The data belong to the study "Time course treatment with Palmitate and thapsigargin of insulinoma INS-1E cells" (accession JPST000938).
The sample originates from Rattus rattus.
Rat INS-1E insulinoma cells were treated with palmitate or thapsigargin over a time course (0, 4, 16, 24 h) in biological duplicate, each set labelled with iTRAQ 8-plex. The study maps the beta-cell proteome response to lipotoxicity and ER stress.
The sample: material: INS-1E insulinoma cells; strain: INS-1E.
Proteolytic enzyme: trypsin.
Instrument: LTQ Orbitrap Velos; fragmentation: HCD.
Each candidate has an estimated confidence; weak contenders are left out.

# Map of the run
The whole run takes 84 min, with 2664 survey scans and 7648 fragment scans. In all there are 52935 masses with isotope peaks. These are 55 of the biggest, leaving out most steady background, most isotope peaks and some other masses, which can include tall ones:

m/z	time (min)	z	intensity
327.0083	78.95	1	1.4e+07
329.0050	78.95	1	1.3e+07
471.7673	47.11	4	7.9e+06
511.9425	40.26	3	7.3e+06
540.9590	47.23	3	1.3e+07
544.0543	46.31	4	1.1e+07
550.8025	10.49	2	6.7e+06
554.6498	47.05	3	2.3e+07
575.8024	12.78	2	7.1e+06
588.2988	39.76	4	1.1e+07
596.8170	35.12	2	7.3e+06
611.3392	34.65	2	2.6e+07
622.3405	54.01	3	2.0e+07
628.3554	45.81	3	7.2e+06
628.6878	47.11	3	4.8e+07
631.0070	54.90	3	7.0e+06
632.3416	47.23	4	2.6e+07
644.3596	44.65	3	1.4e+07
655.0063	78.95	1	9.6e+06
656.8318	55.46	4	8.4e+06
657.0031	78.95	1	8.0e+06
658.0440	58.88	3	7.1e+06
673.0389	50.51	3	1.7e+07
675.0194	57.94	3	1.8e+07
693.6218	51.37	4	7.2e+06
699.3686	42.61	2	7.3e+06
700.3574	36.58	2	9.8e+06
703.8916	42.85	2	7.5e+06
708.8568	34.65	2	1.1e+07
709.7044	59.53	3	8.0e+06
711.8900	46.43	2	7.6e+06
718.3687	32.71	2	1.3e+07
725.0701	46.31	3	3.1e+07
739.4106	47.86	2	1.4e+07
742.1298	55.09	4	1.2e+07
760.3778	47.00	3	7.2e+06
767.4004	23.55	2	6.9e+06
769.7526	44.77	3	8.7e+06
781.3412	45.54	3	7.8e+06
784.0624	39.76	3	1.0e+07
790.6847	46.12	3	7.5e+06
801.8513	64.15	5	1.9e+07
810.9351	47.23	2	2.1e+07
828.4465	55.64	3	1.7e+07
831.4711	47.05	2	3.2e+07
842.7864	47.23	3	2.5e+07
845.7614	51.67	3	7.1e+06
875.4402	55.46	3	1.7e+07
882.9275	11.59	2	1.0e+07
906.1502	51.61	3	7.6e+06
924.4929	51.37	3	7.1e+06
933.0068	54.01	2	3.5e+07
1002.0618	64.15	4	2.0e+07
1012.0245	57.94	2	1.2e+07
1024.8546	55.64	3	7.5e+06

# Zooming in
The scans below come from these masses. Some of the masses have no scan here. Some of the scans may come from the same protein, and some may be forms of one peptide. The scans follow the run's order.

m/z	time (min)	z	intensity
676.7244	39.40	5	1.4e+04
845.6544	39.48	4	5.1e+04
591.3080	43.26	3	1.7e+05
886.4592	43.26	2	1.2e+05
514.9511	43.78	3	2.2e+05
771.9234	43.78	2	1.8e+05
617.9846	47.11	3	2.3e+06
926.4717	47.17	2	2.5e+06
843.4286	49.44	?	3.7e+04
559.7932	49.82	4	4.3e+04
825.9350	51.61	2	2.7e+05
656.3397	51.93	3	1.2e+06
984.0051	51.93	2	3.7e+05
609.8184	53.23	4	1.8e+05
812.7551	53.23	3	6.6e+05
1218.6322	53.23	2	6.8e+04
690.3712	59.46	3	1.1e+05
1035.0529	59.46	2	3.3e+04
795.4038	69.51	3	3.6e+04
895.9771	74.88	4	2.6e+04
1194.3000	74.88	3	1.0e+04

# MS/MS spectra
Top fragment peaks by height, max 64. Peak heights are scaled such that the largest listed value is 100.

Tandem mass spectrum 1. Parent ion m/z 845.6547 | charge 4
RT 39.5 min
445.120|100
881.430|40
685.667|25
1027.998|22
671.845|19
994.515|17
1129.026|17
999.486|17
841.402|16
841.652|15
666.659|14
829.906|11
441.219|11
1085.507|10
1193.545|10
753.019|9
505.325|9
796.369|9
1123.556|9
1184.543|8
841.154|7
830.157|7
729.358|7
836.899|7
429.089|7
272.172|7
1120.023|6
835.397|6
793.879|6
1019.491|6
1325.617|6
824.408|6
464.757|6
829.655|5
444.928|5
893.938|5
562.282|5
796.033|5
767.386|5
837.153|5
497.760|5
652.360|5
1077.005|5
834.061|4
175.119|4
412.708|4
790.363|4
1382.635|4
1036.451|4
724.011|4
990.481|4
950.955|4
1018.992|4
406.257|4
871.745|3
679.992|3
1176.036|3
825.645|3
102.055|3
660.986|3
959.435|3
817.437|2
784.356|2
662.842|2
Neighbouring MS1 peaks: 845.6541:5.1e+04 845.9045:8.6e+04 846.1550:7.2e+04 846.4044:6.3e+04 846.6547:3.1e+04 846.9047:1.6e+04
Putative peptide: [+304.2054]-TVM[+15.9949]DGGLESDGPNVTEN[+0.9840]GLEDESRPQRR (99%)
From: FMR1 autosomal homolog 2 (Fxr2, A0A8J8YNR6, Rattus norvegicus)
Ion assignments:
| m/z | ion |
|---|---|
| 175.119 | y_1 |
| 464.757 | y_7(2+) |
| 671.845 | y_11(2+) |
| 729.358 | y_12(2+) |
| 793.879 | y_13(2+) |
| 893.938 | y_15(2+) |
| 950.955 | y_16(2+) |
| 999.486 | y_17(2+) |
| 666.659 | y_17(3+) |
| 1027.998 | y_18(2+) |
| 685.667 | y_18(3+) |
| 1085.507 | y_19(2+) |
| 724.011 | y_19(3+) |
| 1129.026 | y_20(2+) |
| 753.019 | y_20(3+) |
| 1193.545 | y_21(2+) |
| 796.033 | y_21(3+) |
| 871.745 | y_24(3+) |
| 406.257 | b_1 |
| 505.325 | b_2 |
| 652.360 | b_3 |
| 767.386 | b_4 |
| 824.408 | b_5 |
| 881.430 | b_6 |
| 994.515 | b_7 |
| 1123.556 | b_8 |
| 1325.617 | b_10 |
| 1382.635 | b_11 |
| 662.842 | y_11-H2O(2+) |
| 835.397 | y_14-H2O(2+) |
| 990.481 | y_17-H2O(2+) |
| 1018.992 | y_18-H2O(2+) |
| 1019.491 | y_18-NH3(2+) |
| 1077.005 | y_19-NH3(2+) |
| 1120.023 | y_20-H2O(2+) |
| 1184.543 | y_21-H2O(2+) |
| 817.437 | b_6-CH4SO |
| 829.655 | p-CH4SO(4+) |
| 841.154 | p-H2O(4+) |
| 841.402 | p-NH3(4+) |
| 102.055 | immonium E |
| 796.369 | y_21(3+) 13C |
| 829.906 | p-CH4SO(4+) 13C |
| 830.157 | p-CH4SO(4+) 13C2 |
| 841.652 | p-NH3(4+) 13C |

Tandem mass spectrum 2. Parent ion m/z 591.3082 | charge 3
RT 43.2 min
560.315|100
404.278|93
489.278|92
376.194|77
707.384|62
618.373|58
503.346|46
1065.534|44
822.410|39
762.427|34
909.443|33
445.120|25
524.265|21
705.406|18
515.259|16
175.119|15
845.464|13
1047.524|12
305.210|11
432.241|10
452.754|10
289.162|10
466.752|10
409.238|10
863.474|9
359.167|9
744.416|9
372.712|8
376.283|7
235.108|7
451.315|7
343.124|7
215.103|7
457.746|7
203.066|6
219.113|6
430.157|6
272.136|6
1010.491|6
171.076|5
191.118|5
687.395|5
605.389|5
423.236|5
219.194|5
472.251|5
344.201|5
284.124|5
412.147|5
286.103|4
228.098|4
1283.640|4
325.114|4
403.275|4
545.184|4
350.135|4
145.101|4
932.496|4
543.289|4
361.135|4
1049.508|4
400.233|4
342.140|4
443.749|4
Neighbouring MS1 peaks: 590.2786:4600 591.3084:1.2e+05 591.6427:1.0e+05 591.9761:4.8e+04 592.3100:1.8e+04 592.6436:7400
Putative peptide: [+304.2054]-VVDSGTSDFAISNR (99%)
From: Alpha-mannosidase (Man2a2, A0A0G2JWG1, Rattus norvegicus)
Ion assignments:
| m/z | ion |
|---|---|
| 175.119 | y_1 |
| 289.162 | y_2 |
| 376.194 | y_3 |
| 489.278 | y_4 |
| 560.315 | y_5 |
| 707.384 | y_6 |
| 822.410 | y_7 |
| 909.443 | y_8 |
| 1010.491 | y_9 |
| 404.278 | b_1 |
| 503.346 | b_2 |
| 618.373 | b_3 |
| 705.406 | b_4 |
| 762.427 | b_5 |
| 863.474 | b_6 |
| 1065.534 | b_8 |
| 1283.640 | b_10 |
| 272.136 | y_2-NH3 |
| 359.167 | y_3-NH3 |
| 472.251 | y_4-NH3 |
| 543.289 | y_5-NH3 |
| 1049.508 | y_10-H2O |
| 687.395 | b_4-H2O |
| 744.416 | b_5-H2O |
| 845.464 | b_6-H2O |
| 932.496 | b_7-H2O |
| 1047.524 | b_8-H2O |
| 376.283 | a_1 |
| 191.118 | internal-FA-CO |
| 203.066 | internal-DS |
| 215.103 | internal-VD |
| 219.113 | internal-FA |
| 350.135 | internal-SDF |
| 361.135 | internal-DSGT |
| 305.210 | whole tag |

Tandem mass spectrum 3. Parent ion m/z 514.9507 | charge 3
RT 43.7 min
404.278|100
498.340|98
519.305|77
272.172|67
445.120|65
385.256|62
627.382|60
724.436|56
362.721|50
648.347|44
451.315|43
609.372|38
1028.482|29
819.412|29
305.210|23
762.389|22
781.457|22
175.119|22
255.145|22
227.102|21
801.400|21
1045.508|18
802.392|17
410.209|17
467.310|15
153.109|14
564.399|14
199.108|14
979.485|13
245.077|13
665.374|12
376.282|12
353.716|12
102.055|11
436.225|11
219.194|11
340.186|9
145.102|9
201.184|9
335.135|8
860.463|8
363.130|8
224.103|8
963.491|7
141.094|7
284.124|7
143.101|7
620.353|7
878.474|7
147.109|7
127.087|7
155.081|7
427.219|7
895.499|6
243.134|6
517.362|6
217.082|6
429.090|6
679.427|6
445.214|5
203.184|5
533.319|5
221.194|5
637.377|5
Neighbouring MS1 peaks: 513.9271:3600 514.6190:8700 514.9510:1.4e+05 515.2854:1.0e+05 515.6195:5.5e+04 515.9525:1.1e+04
Putative peptide: [+304.2054]-VDENGPELLPR (99%)
From: Stalled ribosome sensor GCN1 (Gcn1, F1LRI5, Rattus norvegicus)
Ion assignments:
| m/z | ion |
|---|---|
| 175.119 | y_1 |
| 272.172 | y_2 |
| 385.256 | y_3 |
| 498.340 | y_4 |
| 627.382 | y_5 |
| 724.436 | y_6 |
| 362.721 | y_6(2+) |
| 781.457 | y_7 |
| 895.499 | y_8 |
| 404.278 | b_1 |
| 519.305 | b_2 |
| 648.347 | b_3 |
| 762.389 | b_4 |
| 819.412 | b_5 |
| 1045.508 | b_7 |
| 255.145 | y_2-NH3 |
| 609.372 | y_5-H2O |
| 353.716 | y_6-H2O(2+) |
| 878.474 | y_8-NH3 |
| 801.400 | b_5-H2O |
| 802.392 | b_5-NH3 |
| 1028.482 | b_7-NH3 |
| 376.282 | a_1 |
| 620.353 | a_3 |
| 127.087 | internal-GP-CO |
| 155.081 | internal-GP |
| 199.108 | internal-PE-CO |
| 217.082 | internal-DE-CO |
| 227.102 | internal-PE |
| 243.134 | internal-EL |
| 245.077 | internal-DE |
| 284.124 | internal-GPE |
| 340.186 | internal-PEL |
| 102.055 | immonium E |
| 305.210 | whole tag |

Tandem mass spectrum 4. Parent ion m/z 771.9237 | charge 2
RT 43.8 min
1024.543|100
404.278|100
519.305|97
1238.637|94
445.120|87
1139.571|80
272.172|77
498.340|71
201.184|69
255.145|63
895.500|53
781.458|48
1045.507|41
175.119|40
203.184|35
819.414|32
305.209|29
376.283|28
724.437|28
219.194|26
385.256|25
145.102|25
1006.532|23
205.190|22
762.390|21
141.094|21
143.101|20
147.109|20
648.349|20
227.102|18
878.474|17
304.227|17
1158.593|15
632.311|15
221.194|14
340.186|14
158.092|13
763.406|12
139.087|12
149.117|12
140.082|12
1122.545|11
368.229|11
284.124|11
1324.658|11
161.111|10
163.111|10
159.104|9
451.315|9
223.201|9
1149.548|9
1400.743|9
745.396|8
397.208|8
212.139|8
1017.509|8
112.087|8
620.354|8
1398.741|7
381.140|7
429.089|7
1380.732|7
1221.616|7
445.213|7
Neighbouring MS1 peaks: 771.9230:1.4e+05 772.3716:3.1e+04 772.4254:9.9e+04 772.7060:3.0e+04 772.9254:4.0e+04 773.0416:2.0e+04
Same neutral mass as scan 3, at another charge and at about the same time. Shared peaks include that scan's b_7, y_1, y_2, y_3, y_4, y_6, y_7 and y_8.
Putative peptide: [+304.2054]-VDENGPELLPR (99%)
From: Stalled ribosome sensor GCN1 (Gcn1, F1LRI5, Rattus norvegicus)
Ion assignments:
| m/z | ion |
|---|---|
| 175.119 | y_1 |
| 272.172 | y_2 |
| 385.256 | y_3 |
| 498.340 | y_4 |
| 724.437 | y_6 |
| 781.458 | y_7 |
| 895.500 | y_8 |
| 1024.543 | y_9 |
| 1139.571 | y_10 |
| 404.278 | b_1 |
| 519.305 | b_2 |
| 648.349 | b_3 |
| 762.390 | b_4 |
| 819.414 | b_5 |
| 1045.507 | b_7 |
| 1158.593 | b_8 |
| 158.092 | y_1-NH3 |
| 255.145 | y_2-NH3 |
| 368.229 | y_3-NH3 |
| 878.474 | y_8-NH3 |
| 1006.532 | y_9-H2O |
| 1122.545 | y_10-NH3 |
| 376.283 | a_1 |
| 620.354 | a_3 |
| 1017.509 | a_7 |
| 763.406 | p-NH3(2+) |
| 227.102 | internal-PE |
| 284.124 | internal-GPE |
| 340.186 | internal-PEL |
| 397.208 | internal-GPEL |
| 112.087 | immonium R-NH3 |
| 305.209 | whole tag |

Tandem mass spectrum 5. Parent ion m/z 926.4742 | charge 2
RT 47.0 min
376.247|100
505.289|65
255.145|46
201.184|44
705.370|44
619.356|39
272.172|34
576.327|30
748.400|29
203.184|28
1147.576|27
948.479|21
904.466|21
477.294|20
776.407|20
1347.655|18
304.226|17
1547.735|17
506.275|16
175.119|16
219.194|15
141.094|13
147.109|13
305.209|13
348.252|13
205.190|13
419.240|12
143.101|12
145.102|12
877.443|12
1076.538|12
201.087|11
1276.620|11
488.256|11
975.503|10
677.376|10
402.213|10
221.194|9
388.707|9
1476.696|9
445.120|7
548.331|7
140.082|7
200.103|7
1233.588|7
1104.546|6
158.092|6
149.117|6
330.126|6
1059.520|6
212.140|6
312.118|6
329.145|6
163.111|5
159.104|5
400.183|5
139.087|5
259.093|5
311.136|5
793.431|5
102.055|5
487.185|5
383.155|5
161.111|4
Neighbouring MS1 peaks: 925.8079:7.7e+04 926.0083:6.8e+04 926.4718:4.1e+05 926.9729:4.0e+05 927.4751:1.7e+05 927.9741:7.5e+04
Putative peptide: [+304.2054]-AEAEAQAEELSFPR (99%)
From: Pyruvate carboxylase, mitochondrial (Pc, P52873, Rattus norvegicus)
Ion assignments:
| m/z | ion |
|---|---|
| 175.119 | y_1 |
| 272.172 | y_2 |
| 419.240 | y_3 |
| 506.275 | y_4 |
| 619.356 | y_5 |
| 748.400 | y_6 |
| 877.443 | y_7 |
| 948.479 | y_8 |
| 1076.538 | y_9 |
| 1147.576 | y_10 |
| 1276.620 | y_11 |
| 1347.655 | y_12 |
| 1476.696 | y_13 |
| 376.247 | b_1 |
| 505.289 | b_2 |
| 576.327 | b_3 |
| 705.370 | b_4 |
| 776.407 | b_5 |
| 904.466 | b_6 |
| 975.503 | b_7 |
| 1104.546 | b_8 |
| 1233.588 | b_9 |
| 158.092 | y_1-NH3 |
| 255.145 | y_2-NH3 |
| 402.213 | y_3-NH3 |
| 488.256 | y_4-H2O |
| 1059.520 | y_9-NH3 |
| 348.252 | a_1 |
| 477.294 | a_2 |
| 548.331 | a_3 |
| 677.376 | a_4 |
| 200.103 | internal-AQ |
| 201.087 | internal-EA |
| 259.093 | internal-EE |
| 311.136 | internal-EAQ-H2O |
| 312.118 | internal-EAE-H2O |
| 329.145 | internal-EAQ |
| 330.126 | internal-EAE |
| 400.183 | internal-AEAQ |
| 102.055 | immonium E |
| 305.209 | whole tag |

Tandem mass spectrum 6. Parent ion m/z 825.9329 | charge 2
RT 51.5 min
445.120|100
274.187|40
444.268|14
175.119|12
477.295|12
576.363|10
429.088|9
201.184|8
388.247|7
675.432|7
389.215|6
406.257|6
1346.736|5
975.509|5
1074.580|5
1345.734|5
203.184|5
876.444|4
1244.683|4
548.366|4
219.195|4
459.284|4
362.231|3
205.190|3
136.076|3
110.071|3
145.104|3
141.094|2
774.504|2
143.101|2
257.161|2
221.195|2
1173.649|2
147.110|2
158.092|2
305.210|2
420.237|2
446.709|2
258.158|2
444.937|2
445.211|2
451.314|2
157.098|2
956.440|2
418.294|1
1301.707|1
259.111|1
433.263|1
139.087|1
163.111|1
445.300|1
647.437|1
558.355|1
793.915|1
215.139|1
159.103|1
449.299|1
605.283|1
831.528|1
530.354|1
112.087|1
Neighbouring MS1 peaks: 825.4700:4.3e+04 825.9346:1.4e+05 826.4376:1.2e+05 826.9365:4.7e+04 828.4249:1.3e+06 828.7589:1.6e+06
Putative peptide: not identified

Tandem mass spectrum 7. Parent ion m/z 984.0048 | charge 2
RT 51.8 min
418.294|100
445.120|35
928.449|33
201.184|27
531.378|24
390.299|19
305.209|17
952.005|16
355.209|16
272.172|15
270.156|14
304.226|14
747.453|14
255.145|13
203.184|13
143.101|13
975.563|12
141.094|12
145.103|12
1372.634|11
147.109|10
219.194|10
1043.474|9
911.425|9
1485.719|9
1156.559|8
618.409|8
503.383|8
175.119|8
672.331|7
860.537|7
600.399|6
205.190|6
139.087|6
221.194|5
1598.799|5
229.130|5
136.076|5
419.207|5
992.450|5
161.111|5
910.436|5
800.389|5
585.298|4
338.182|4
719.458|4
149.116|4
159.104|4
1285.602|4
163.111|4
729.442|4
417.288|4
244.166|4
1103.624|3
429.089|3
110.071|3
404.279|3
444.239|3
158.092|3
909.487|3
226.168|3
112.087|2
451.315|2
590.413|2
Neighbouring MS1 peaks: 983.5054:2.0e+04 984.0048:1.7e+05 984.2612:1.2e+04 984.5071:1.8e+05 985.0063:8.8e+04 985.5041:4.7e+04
Putative peptide: [+304.2054]-LLSELDQQSTEM[+15.9949]PR (99%)
From: Double-stranded RNA-binding protein Staufen homolog 1 (Stau1, Q66HP4, Rattus norvegicus)
Ion assignments:
| m/z | ion |
|---|---|
| 175.119 | y_1 |
| 272.172 | y_2 |
| 419.207 | y_3 |
| 992.450 | y_8 |
| 418.294 | b_1 |
| 531.378 | b_2 |
| 618.409 | b_3 |
| 747.453 | b_4 |
| 860.537 | b_5 |
| 975.563 | b_6 |
| 1103.624 | b_7 |
| 158.092 | y_1-NH3 |
| 255.145 | y_2-NH3 |
| 355.209 | y_3-CH4SO |
| 585.298 | y_5-CH4SO |
| 672.331 | y_6-CH4SO |
| 800.389 | y_7-CH4SO |
| 928.449 | y_8-CH4SO |
| 1043.474 | y_9-CH4SO |
| 1156.559 | y_10-CH4SO |
| 1285.602 | y_11-CH4SO |
| 1372.634 | y_12-CH4SO |
| 1485.719 | y_13-CH4SO |
| 600.399 | b_3-H2O |
| 729.442 | b_4-H2O |
| 390.299 | a_1 |
| 503.383 | a_2 |
| 590.413 | a_3 |
| 719.458 | a_4 |
| 952.005 | p-CH4SO(2+) |
| 112.087 | immonium R-NH3 |
| 305.209 | whole tag |

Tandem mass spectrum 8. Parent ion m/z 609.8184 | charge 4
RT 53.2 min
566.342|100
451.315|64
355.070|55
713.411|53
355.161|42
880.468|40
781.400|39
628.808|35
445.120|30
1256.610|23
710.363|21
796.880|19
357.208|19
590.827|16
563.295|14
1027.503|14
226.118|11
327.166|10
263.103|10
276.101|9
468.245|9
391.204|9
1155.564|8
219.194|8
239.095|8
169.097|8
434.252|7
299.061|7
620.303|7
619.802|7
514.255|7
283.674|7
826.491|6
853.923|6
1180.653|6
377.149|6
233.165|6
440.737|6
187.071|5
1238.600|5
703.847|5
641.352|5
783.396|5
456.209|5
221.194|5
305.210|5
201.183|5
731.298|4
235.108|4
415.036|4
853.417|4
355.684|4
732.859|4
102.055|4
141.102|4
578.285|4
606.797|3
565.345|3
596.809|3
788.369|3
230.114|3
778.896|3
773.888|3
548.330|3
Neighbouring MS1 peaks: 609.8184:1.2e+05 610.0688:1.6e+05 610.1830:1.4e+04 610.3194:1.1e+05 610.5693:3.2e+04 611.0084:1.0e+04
Putative peptide: [+304.2054]-EEFAVM[+15.9949]QTPAGELFDK[+304.2054] (99%)
From: Stalled ribosome sensor GCN1 (Gcn1, F1LRI5, Rattus norvegicus)
Ion assignments:
| m/z | ion |
|---|---|
| 451.315 | y_1 |
| 566.342 | y_2 |
| 283.674 | y_2(2+) |
| 713.411 | y_3 |
| 357.208 | y_3(2+) |
| 826.491 | y_4 |
| 1180.653 | y_8 |
| 590.827 | y_8(2+) |
| 641.352 | y_9(2+) |
| 778.896 | y_11(2+) |
| 434.252 | b_1 |
| 563.295 | b_2 |
| 710.363 | b_3 |
| 781.400 | b_4 |
| 880.468 | b_5 |
| 1027.503 | b_6 |
| 1155.564 | b_7 |
| 1256.610 | b_8 |
| 548.330 | y_2-H2O |
| 1238.600 | b_8-H2O |
| 141.102 | internal-PA-CO |
| 169.097 | internal-PA |
| 187.071 | internal-GE |
| 226.118 | internal-PAG |
| 230.114 | internal-QT |
| 235.108 | internal-FD-CO |
| 263.103 | internal-FD |
| 276.101 | internal-M[+15.9949]Q |
| 327.166 | internal-QTP |
| 355.161 | internal-PAGE |
| 377.149 | internal-M[+15.9949]QT |
| 468.245 | internal-PAGEL |
| 102.055 | immonium E |
| 305.210 | whole tag |

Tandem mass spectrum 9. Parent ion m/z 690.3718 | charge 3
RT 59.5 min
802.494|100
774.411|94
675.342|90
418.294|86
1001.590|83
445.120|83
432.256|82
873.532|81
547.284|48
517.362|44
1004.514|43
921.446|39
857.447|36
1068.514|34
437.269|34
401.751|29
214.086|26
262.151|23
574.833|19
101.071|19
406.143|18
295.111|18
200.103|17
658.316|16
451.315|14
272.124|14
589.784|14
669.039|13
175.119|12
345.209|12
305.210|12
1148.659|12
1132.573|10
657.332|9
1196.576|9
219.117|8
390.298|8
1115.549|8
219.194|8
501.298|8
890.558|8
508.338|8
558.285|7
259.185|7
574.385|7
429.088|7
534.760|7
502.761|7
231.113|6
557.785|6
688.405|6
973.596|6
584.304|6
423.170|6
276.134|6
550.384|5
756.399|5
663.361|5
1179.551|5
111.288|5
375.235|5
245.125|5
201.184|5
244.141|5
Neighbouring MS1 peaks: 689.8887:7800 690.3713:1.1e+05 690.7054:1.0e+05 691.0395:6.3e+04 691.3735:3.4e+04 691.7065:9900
Putative peptide: [+304.2054]-IVGDLAQFM[+15.9949]VQN[+0.9840]GLSR (99%)
From: Pyruvate carboxylase, mitochondrial (Pc, P52873, Rattus norvegicus)
Ion assignments:
| m/z | ion |
|---|---|
| 175.119 | y_1 |
| 262.151 | y_2 |
| 375.235 | y_3 |
| 432.256 | y_4 |
| 547.284 | y_5 |
| 675.342 | y_6 |
| 774.411 | y_7 |
| 921.446 | y_8 |
| 1068.514 | y_9 |
| 534.760 | y_9(2+) |
| 1196.576 | y_10 |
| 418.294 | b_1 |
| 517.362 | b_2 |
| 574.385 | b_3 |
| 802.494 | b_5 |
| 873.532 | b_6 |
| 1001.590 | b_7 |
| 1148.659 | b_8 |
| 244.141 | y_2-H2O |
| 245.125 | y_2-NH3 |
| 657.332 | y_6-H2O |
| 658.316 | y_6-NH3 |
| 756.399 | y_7-H2O |
| 857.447 | y_8-CH4SO |
| 1004.514 | y_9-CH4SO |
| 502.761 | y_9-CH4SO(2+) |
| 1132.573 | y_10-CH4SO |
| 1179.551 | y_10-NH3 |
| 589.784 | y_10-H2O(2+) |
| 390.298 | a_1 |
| 973.596 | a_7 |
| 669.039 | p-CH4SO(3+) |
| 200.103 | internal-AQ |
| 272.124 | internal-VGD |
| 276.134 | internal-QF |
| 295.111 | internal-FM[+15.9949] |
| 423.170 | internal-QFM[+15.9949] |
| 101.071 | immonium Q |
| 305.210 | whole tag |

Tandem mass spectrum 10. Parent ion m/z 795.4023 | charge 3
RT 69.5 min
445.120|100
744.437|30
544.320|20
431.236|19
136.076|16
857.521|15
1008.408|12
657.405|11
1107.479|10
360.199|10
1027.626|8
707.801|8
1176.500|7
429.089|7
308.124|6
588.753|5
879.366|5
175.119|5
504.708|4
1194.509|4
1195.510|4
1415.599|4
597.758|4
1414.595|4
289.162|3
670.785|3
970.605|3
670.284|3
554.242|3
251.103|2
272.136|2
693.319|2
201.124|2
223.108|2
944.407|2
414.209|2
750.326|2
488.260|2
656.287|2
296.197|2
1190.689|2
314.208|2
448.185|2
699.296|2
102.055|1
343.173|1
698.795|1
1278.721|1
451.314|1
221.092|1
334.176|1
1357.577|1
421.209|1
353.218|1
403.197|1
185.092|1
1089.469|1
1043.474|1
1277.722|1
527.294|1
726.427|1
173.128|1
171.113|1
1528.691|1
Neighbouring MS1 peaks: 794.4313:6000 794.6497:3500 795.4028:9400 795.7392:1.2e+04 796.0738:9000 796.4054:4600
Putative peptide: [+42.0106]-AAFRDM[+15.9949]EEVSYGLLSLLAANR (99%)
From: Kinetochore protein Spc24 (Spc24, D4A1C5, Rattus norvegicus)
Ion assignments:
| m/z | ion |
|---|---|
| 175.119 | y_1 |
| 289.162 | y_2 |
| 360.199 | y_3 |
| 431.236 | y_4 |
| 544.320 | y_5 |
| 657.405 | y_6 |
| 744.437 | y_7 |
| 857.521 | y_8 |
| 970.605 | y_9 |
| 1027.626 | y_10 |
| 1190.689 | y_11 |
| 1277.722 | y_12 |
| 185.092 | b_2 |
| 488.260 | b_4 |
| 750.326 | b_6 |
| 879.366 | b_7 |
| 1008.408 | b_8 |
| 504.708 | b_8(2+) |
| 1107.479 | b_9 |
| 554.242 | b_9(2+) |
| 1194.509 | b_10 |
| 597.758 | b_10(2+) |
| 1357.577 | b_11 |
| 1414.595 | b_12 |
| 707.801 | b_12(2+) |
| 272.136 | y_2-NH3 |
| 343.173 | y_3-NH3 |
| 414.209 | y_4-NH3 |
| 527.294 | y_5-NH3 |
| 726.427 | y_7-H2O |
| 944.407 | b_8-CH4SO |
| 1043.474 | b_9-CH4SO |
| 1089.469 | b_9-H2O |
| 1176.500 | b_10-H2O |
| 588.753 | b_10-H2O(2+) |
| 670.284 | b_11-H2O(2+) |
| 698.795 | b_12-H2O(2+) |
| 171.113 | internal-GL |
| 173.128 | internal-LS-CO |
| 201.124 | internal-LS |
| 221.092 | internal-YG |
| 223.108 | internal-SY-CO |
| 251.103 | internal-SY |
| 296.197 | internal-LLS-H2O |
| 308.124 | internal-SYG |
| 314.208 | internal-LLS |
| 334.176 | internal-YGL |
| 421.209 | internal-SYGL |
| 102.055 | immonium E |
| 136.076 | immonium Y |
| 670.785 | b_11-H2O(2+) 13C |
| 699.296 | b_12-H2O(2+) 13C |
| 1195.510 | b_10 13C |
| 1278.721 | y_12 13C |
| 1415.599 | b_12 13C |

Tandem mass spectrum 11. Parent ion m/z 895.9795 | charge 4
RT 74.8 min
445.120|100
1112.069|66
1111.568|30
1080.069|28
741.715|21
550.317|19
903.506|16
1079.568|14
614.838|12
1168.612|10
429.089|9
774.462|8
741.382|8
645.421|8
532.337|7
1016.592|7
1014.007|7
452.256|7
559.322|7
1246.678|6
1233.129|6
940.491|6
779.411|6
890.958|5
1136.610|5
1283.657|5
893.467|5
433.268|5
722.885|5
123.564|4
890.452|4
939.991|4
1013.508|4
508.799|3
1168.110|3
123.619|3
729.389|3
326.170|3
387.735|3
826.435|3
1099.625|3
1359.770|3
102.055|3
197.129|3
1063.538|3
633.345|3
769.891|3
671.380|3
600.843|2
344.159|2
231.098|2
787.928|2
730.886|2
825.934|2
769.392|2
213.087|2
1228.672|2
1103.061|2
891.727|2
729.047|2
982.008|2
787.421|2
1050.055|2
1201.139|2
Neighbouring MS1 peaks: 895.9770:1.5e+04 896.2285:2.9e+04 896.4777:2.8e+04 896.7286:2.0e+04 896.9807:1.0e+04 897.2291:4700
Putative peptide: [+304.2054]-QVLEELTELPVM[+15.9949]VELASDFLDRNTPVFR (99%)
From: Glutamine--fructose-6-phosphate aminotransferase [isomerizing] 1 (Gfpt1, P82808, Rattus norvegicus) (or a close relative)
Ion assignments:
| m/z | ion |
|---|---|
| 769.392 | y_13(2+) |
| 825.934 | y_14(2+) |
| 890.452 | y_15(2+) |
| 939.991 | y_16(2+) |
| 1013.508 | y_17(2+) |
| 1111.568 | y_19(2+) |
| 741.382 | y_19(3+) |
| 1168.110 | y_20(2+) |
| 893.467 | y_23(3+) |
| 433.268 | b_1 |
| 532.337 | b_2 |
| 645.421 | b_3 |
| 774.462 | b_4 |
| 903.506 | b_5 |
| 1016.592 | b_6 |
| 1246.678 | b_8 |
| 1359.770 | b_9 |
| 1079.568 | y_19-CH4SO(2+) |
| 1103.061 | y_19-NH3(2+) |
| 1099.625 | b_7-H2O |
| 1228.672 | b_8-H2O |
| 891.727 | p-NH3(4+) |
| 344.159 | internal-PVM[+15.9949] |
| 102.055 | immonium E |
| 741.715 | y_19(3+) 13C |
| 769.891 | y_13(2+) 13C |
| 826.435 | y_14(2+) 13C |
| 890.958 | y_15(2+) 13C |
| 940.491 | y_16(2+) 13C |
| 1014.007 | y_17(2+) 13C |
| 1080.069 | y_19-CH4SO(2+) 13C |
| 1112.069 | y_19(2+) 13C |

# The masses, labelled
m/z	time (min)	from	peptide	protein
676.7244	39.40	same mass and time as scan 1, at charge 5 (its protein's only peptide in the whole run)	[+304.2054]-TVM[+15.9949]DGGLESDGPNVTEN[+0.9840]GLEDESRPQRR	Fxr2 (rests on one peptide)
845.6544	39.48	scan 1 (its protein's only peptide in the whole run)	[+304.2054]-TVM[+15.9949]DGGLESDGPNVTEN[+0.9840]GLEDESRPQRR	Fxr2 (rests on one peptide)
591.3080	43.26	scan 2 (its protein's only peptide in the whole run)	[+304.2054]-VVDSGTSDFAISNR	Man2a2 (rests on one peptide)
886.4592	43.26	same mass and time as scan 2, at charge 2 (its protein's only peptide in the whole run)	[+304.2054]-VVDSGTSDFAISNR	Man2a2 (rests on one peptide)
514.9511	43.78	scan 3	[+304.2054]-VDENGPELLPR	Gcn1
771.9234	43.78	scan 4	[+304.2054]-VDENGPELLPR	Gcn1
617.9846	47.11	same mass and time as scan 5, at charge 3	[+304.2054]-AEAEAQAEELSFPR	Pc
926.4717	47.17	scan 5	[+304.2054]-AEAEAQAEELSFPR	Pc
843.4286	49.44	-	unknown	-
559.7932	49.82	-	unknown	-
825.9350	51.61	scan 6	unknown	-
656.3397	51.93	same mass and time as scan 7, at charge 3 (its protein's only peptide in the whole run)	[+304.2054]-LLSELDQQSTEM[+15.9949]PR	Stau1 (rests on one peptide)
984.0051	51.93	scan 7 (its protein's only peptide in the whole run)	[+304.2054]-LLSELDQQSTEM[+15.9949]PR	Stau1 (rests on one peptide)
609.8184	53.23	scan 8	[+304.2054]-EEFAVM[+15.9949]QTPAGELFDK[+304.2054]	Gcn1
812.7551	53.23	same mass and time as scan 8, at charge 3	[+304.2054]-EEFAVM[+15.9949]QTPAGELFDK[+304.2054]	Gcn1
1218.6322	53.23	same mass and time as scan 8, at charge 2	[+304.2054]-EEFAVM[+15.9949]QTPAGELFDK[+304.2054]	Gcn1
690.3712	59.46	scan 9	[+304.2054]-IVGDLAQFM[+15.9949]VQN[+0.9840]GLSR	Pc
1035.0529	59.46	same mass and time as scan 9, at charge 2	[+304.2054]-IVGDLAQFM[+15.9949]VQN[+0.9840]GLSR	Pc
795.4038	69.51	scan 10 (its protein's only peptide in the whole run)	[+42.0106]-AAFRDM[+15.9949]EEVSYGLLSLLAANR	Spc24 (rests on one peptide)
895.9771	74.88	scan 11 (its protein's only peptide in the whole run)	[+304.2054]-QVLEELTELPVM[+15.9949]VELASDFLDRNTPVFR	Gfpt1 (or a close relative) (rests on one peptide)
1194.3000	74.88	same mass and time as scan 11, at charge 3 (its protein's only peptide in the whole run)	[+304.2054]-QVLEELTELPVM[+15.9949]VELASDFLDRNTPVFR	Gfpt1 (or a close relative) (rests on one peptide)

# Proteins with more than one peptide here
- Scans 3, 4 and 8: 2 peptides of Stalled ribosome sensor GCN1 (Gcn1, F1LRI5, Rattus norvegicus). These scans cover residues 761-776 and 1027-1037 of its 2671 residues.
- Scans 5 and 9: 2 peptides of Pyruvate carboxylase, mitochondrial (Pc, P52873, Rattus norvegicus). These scans cover residues 913-942 of its 1178 residues.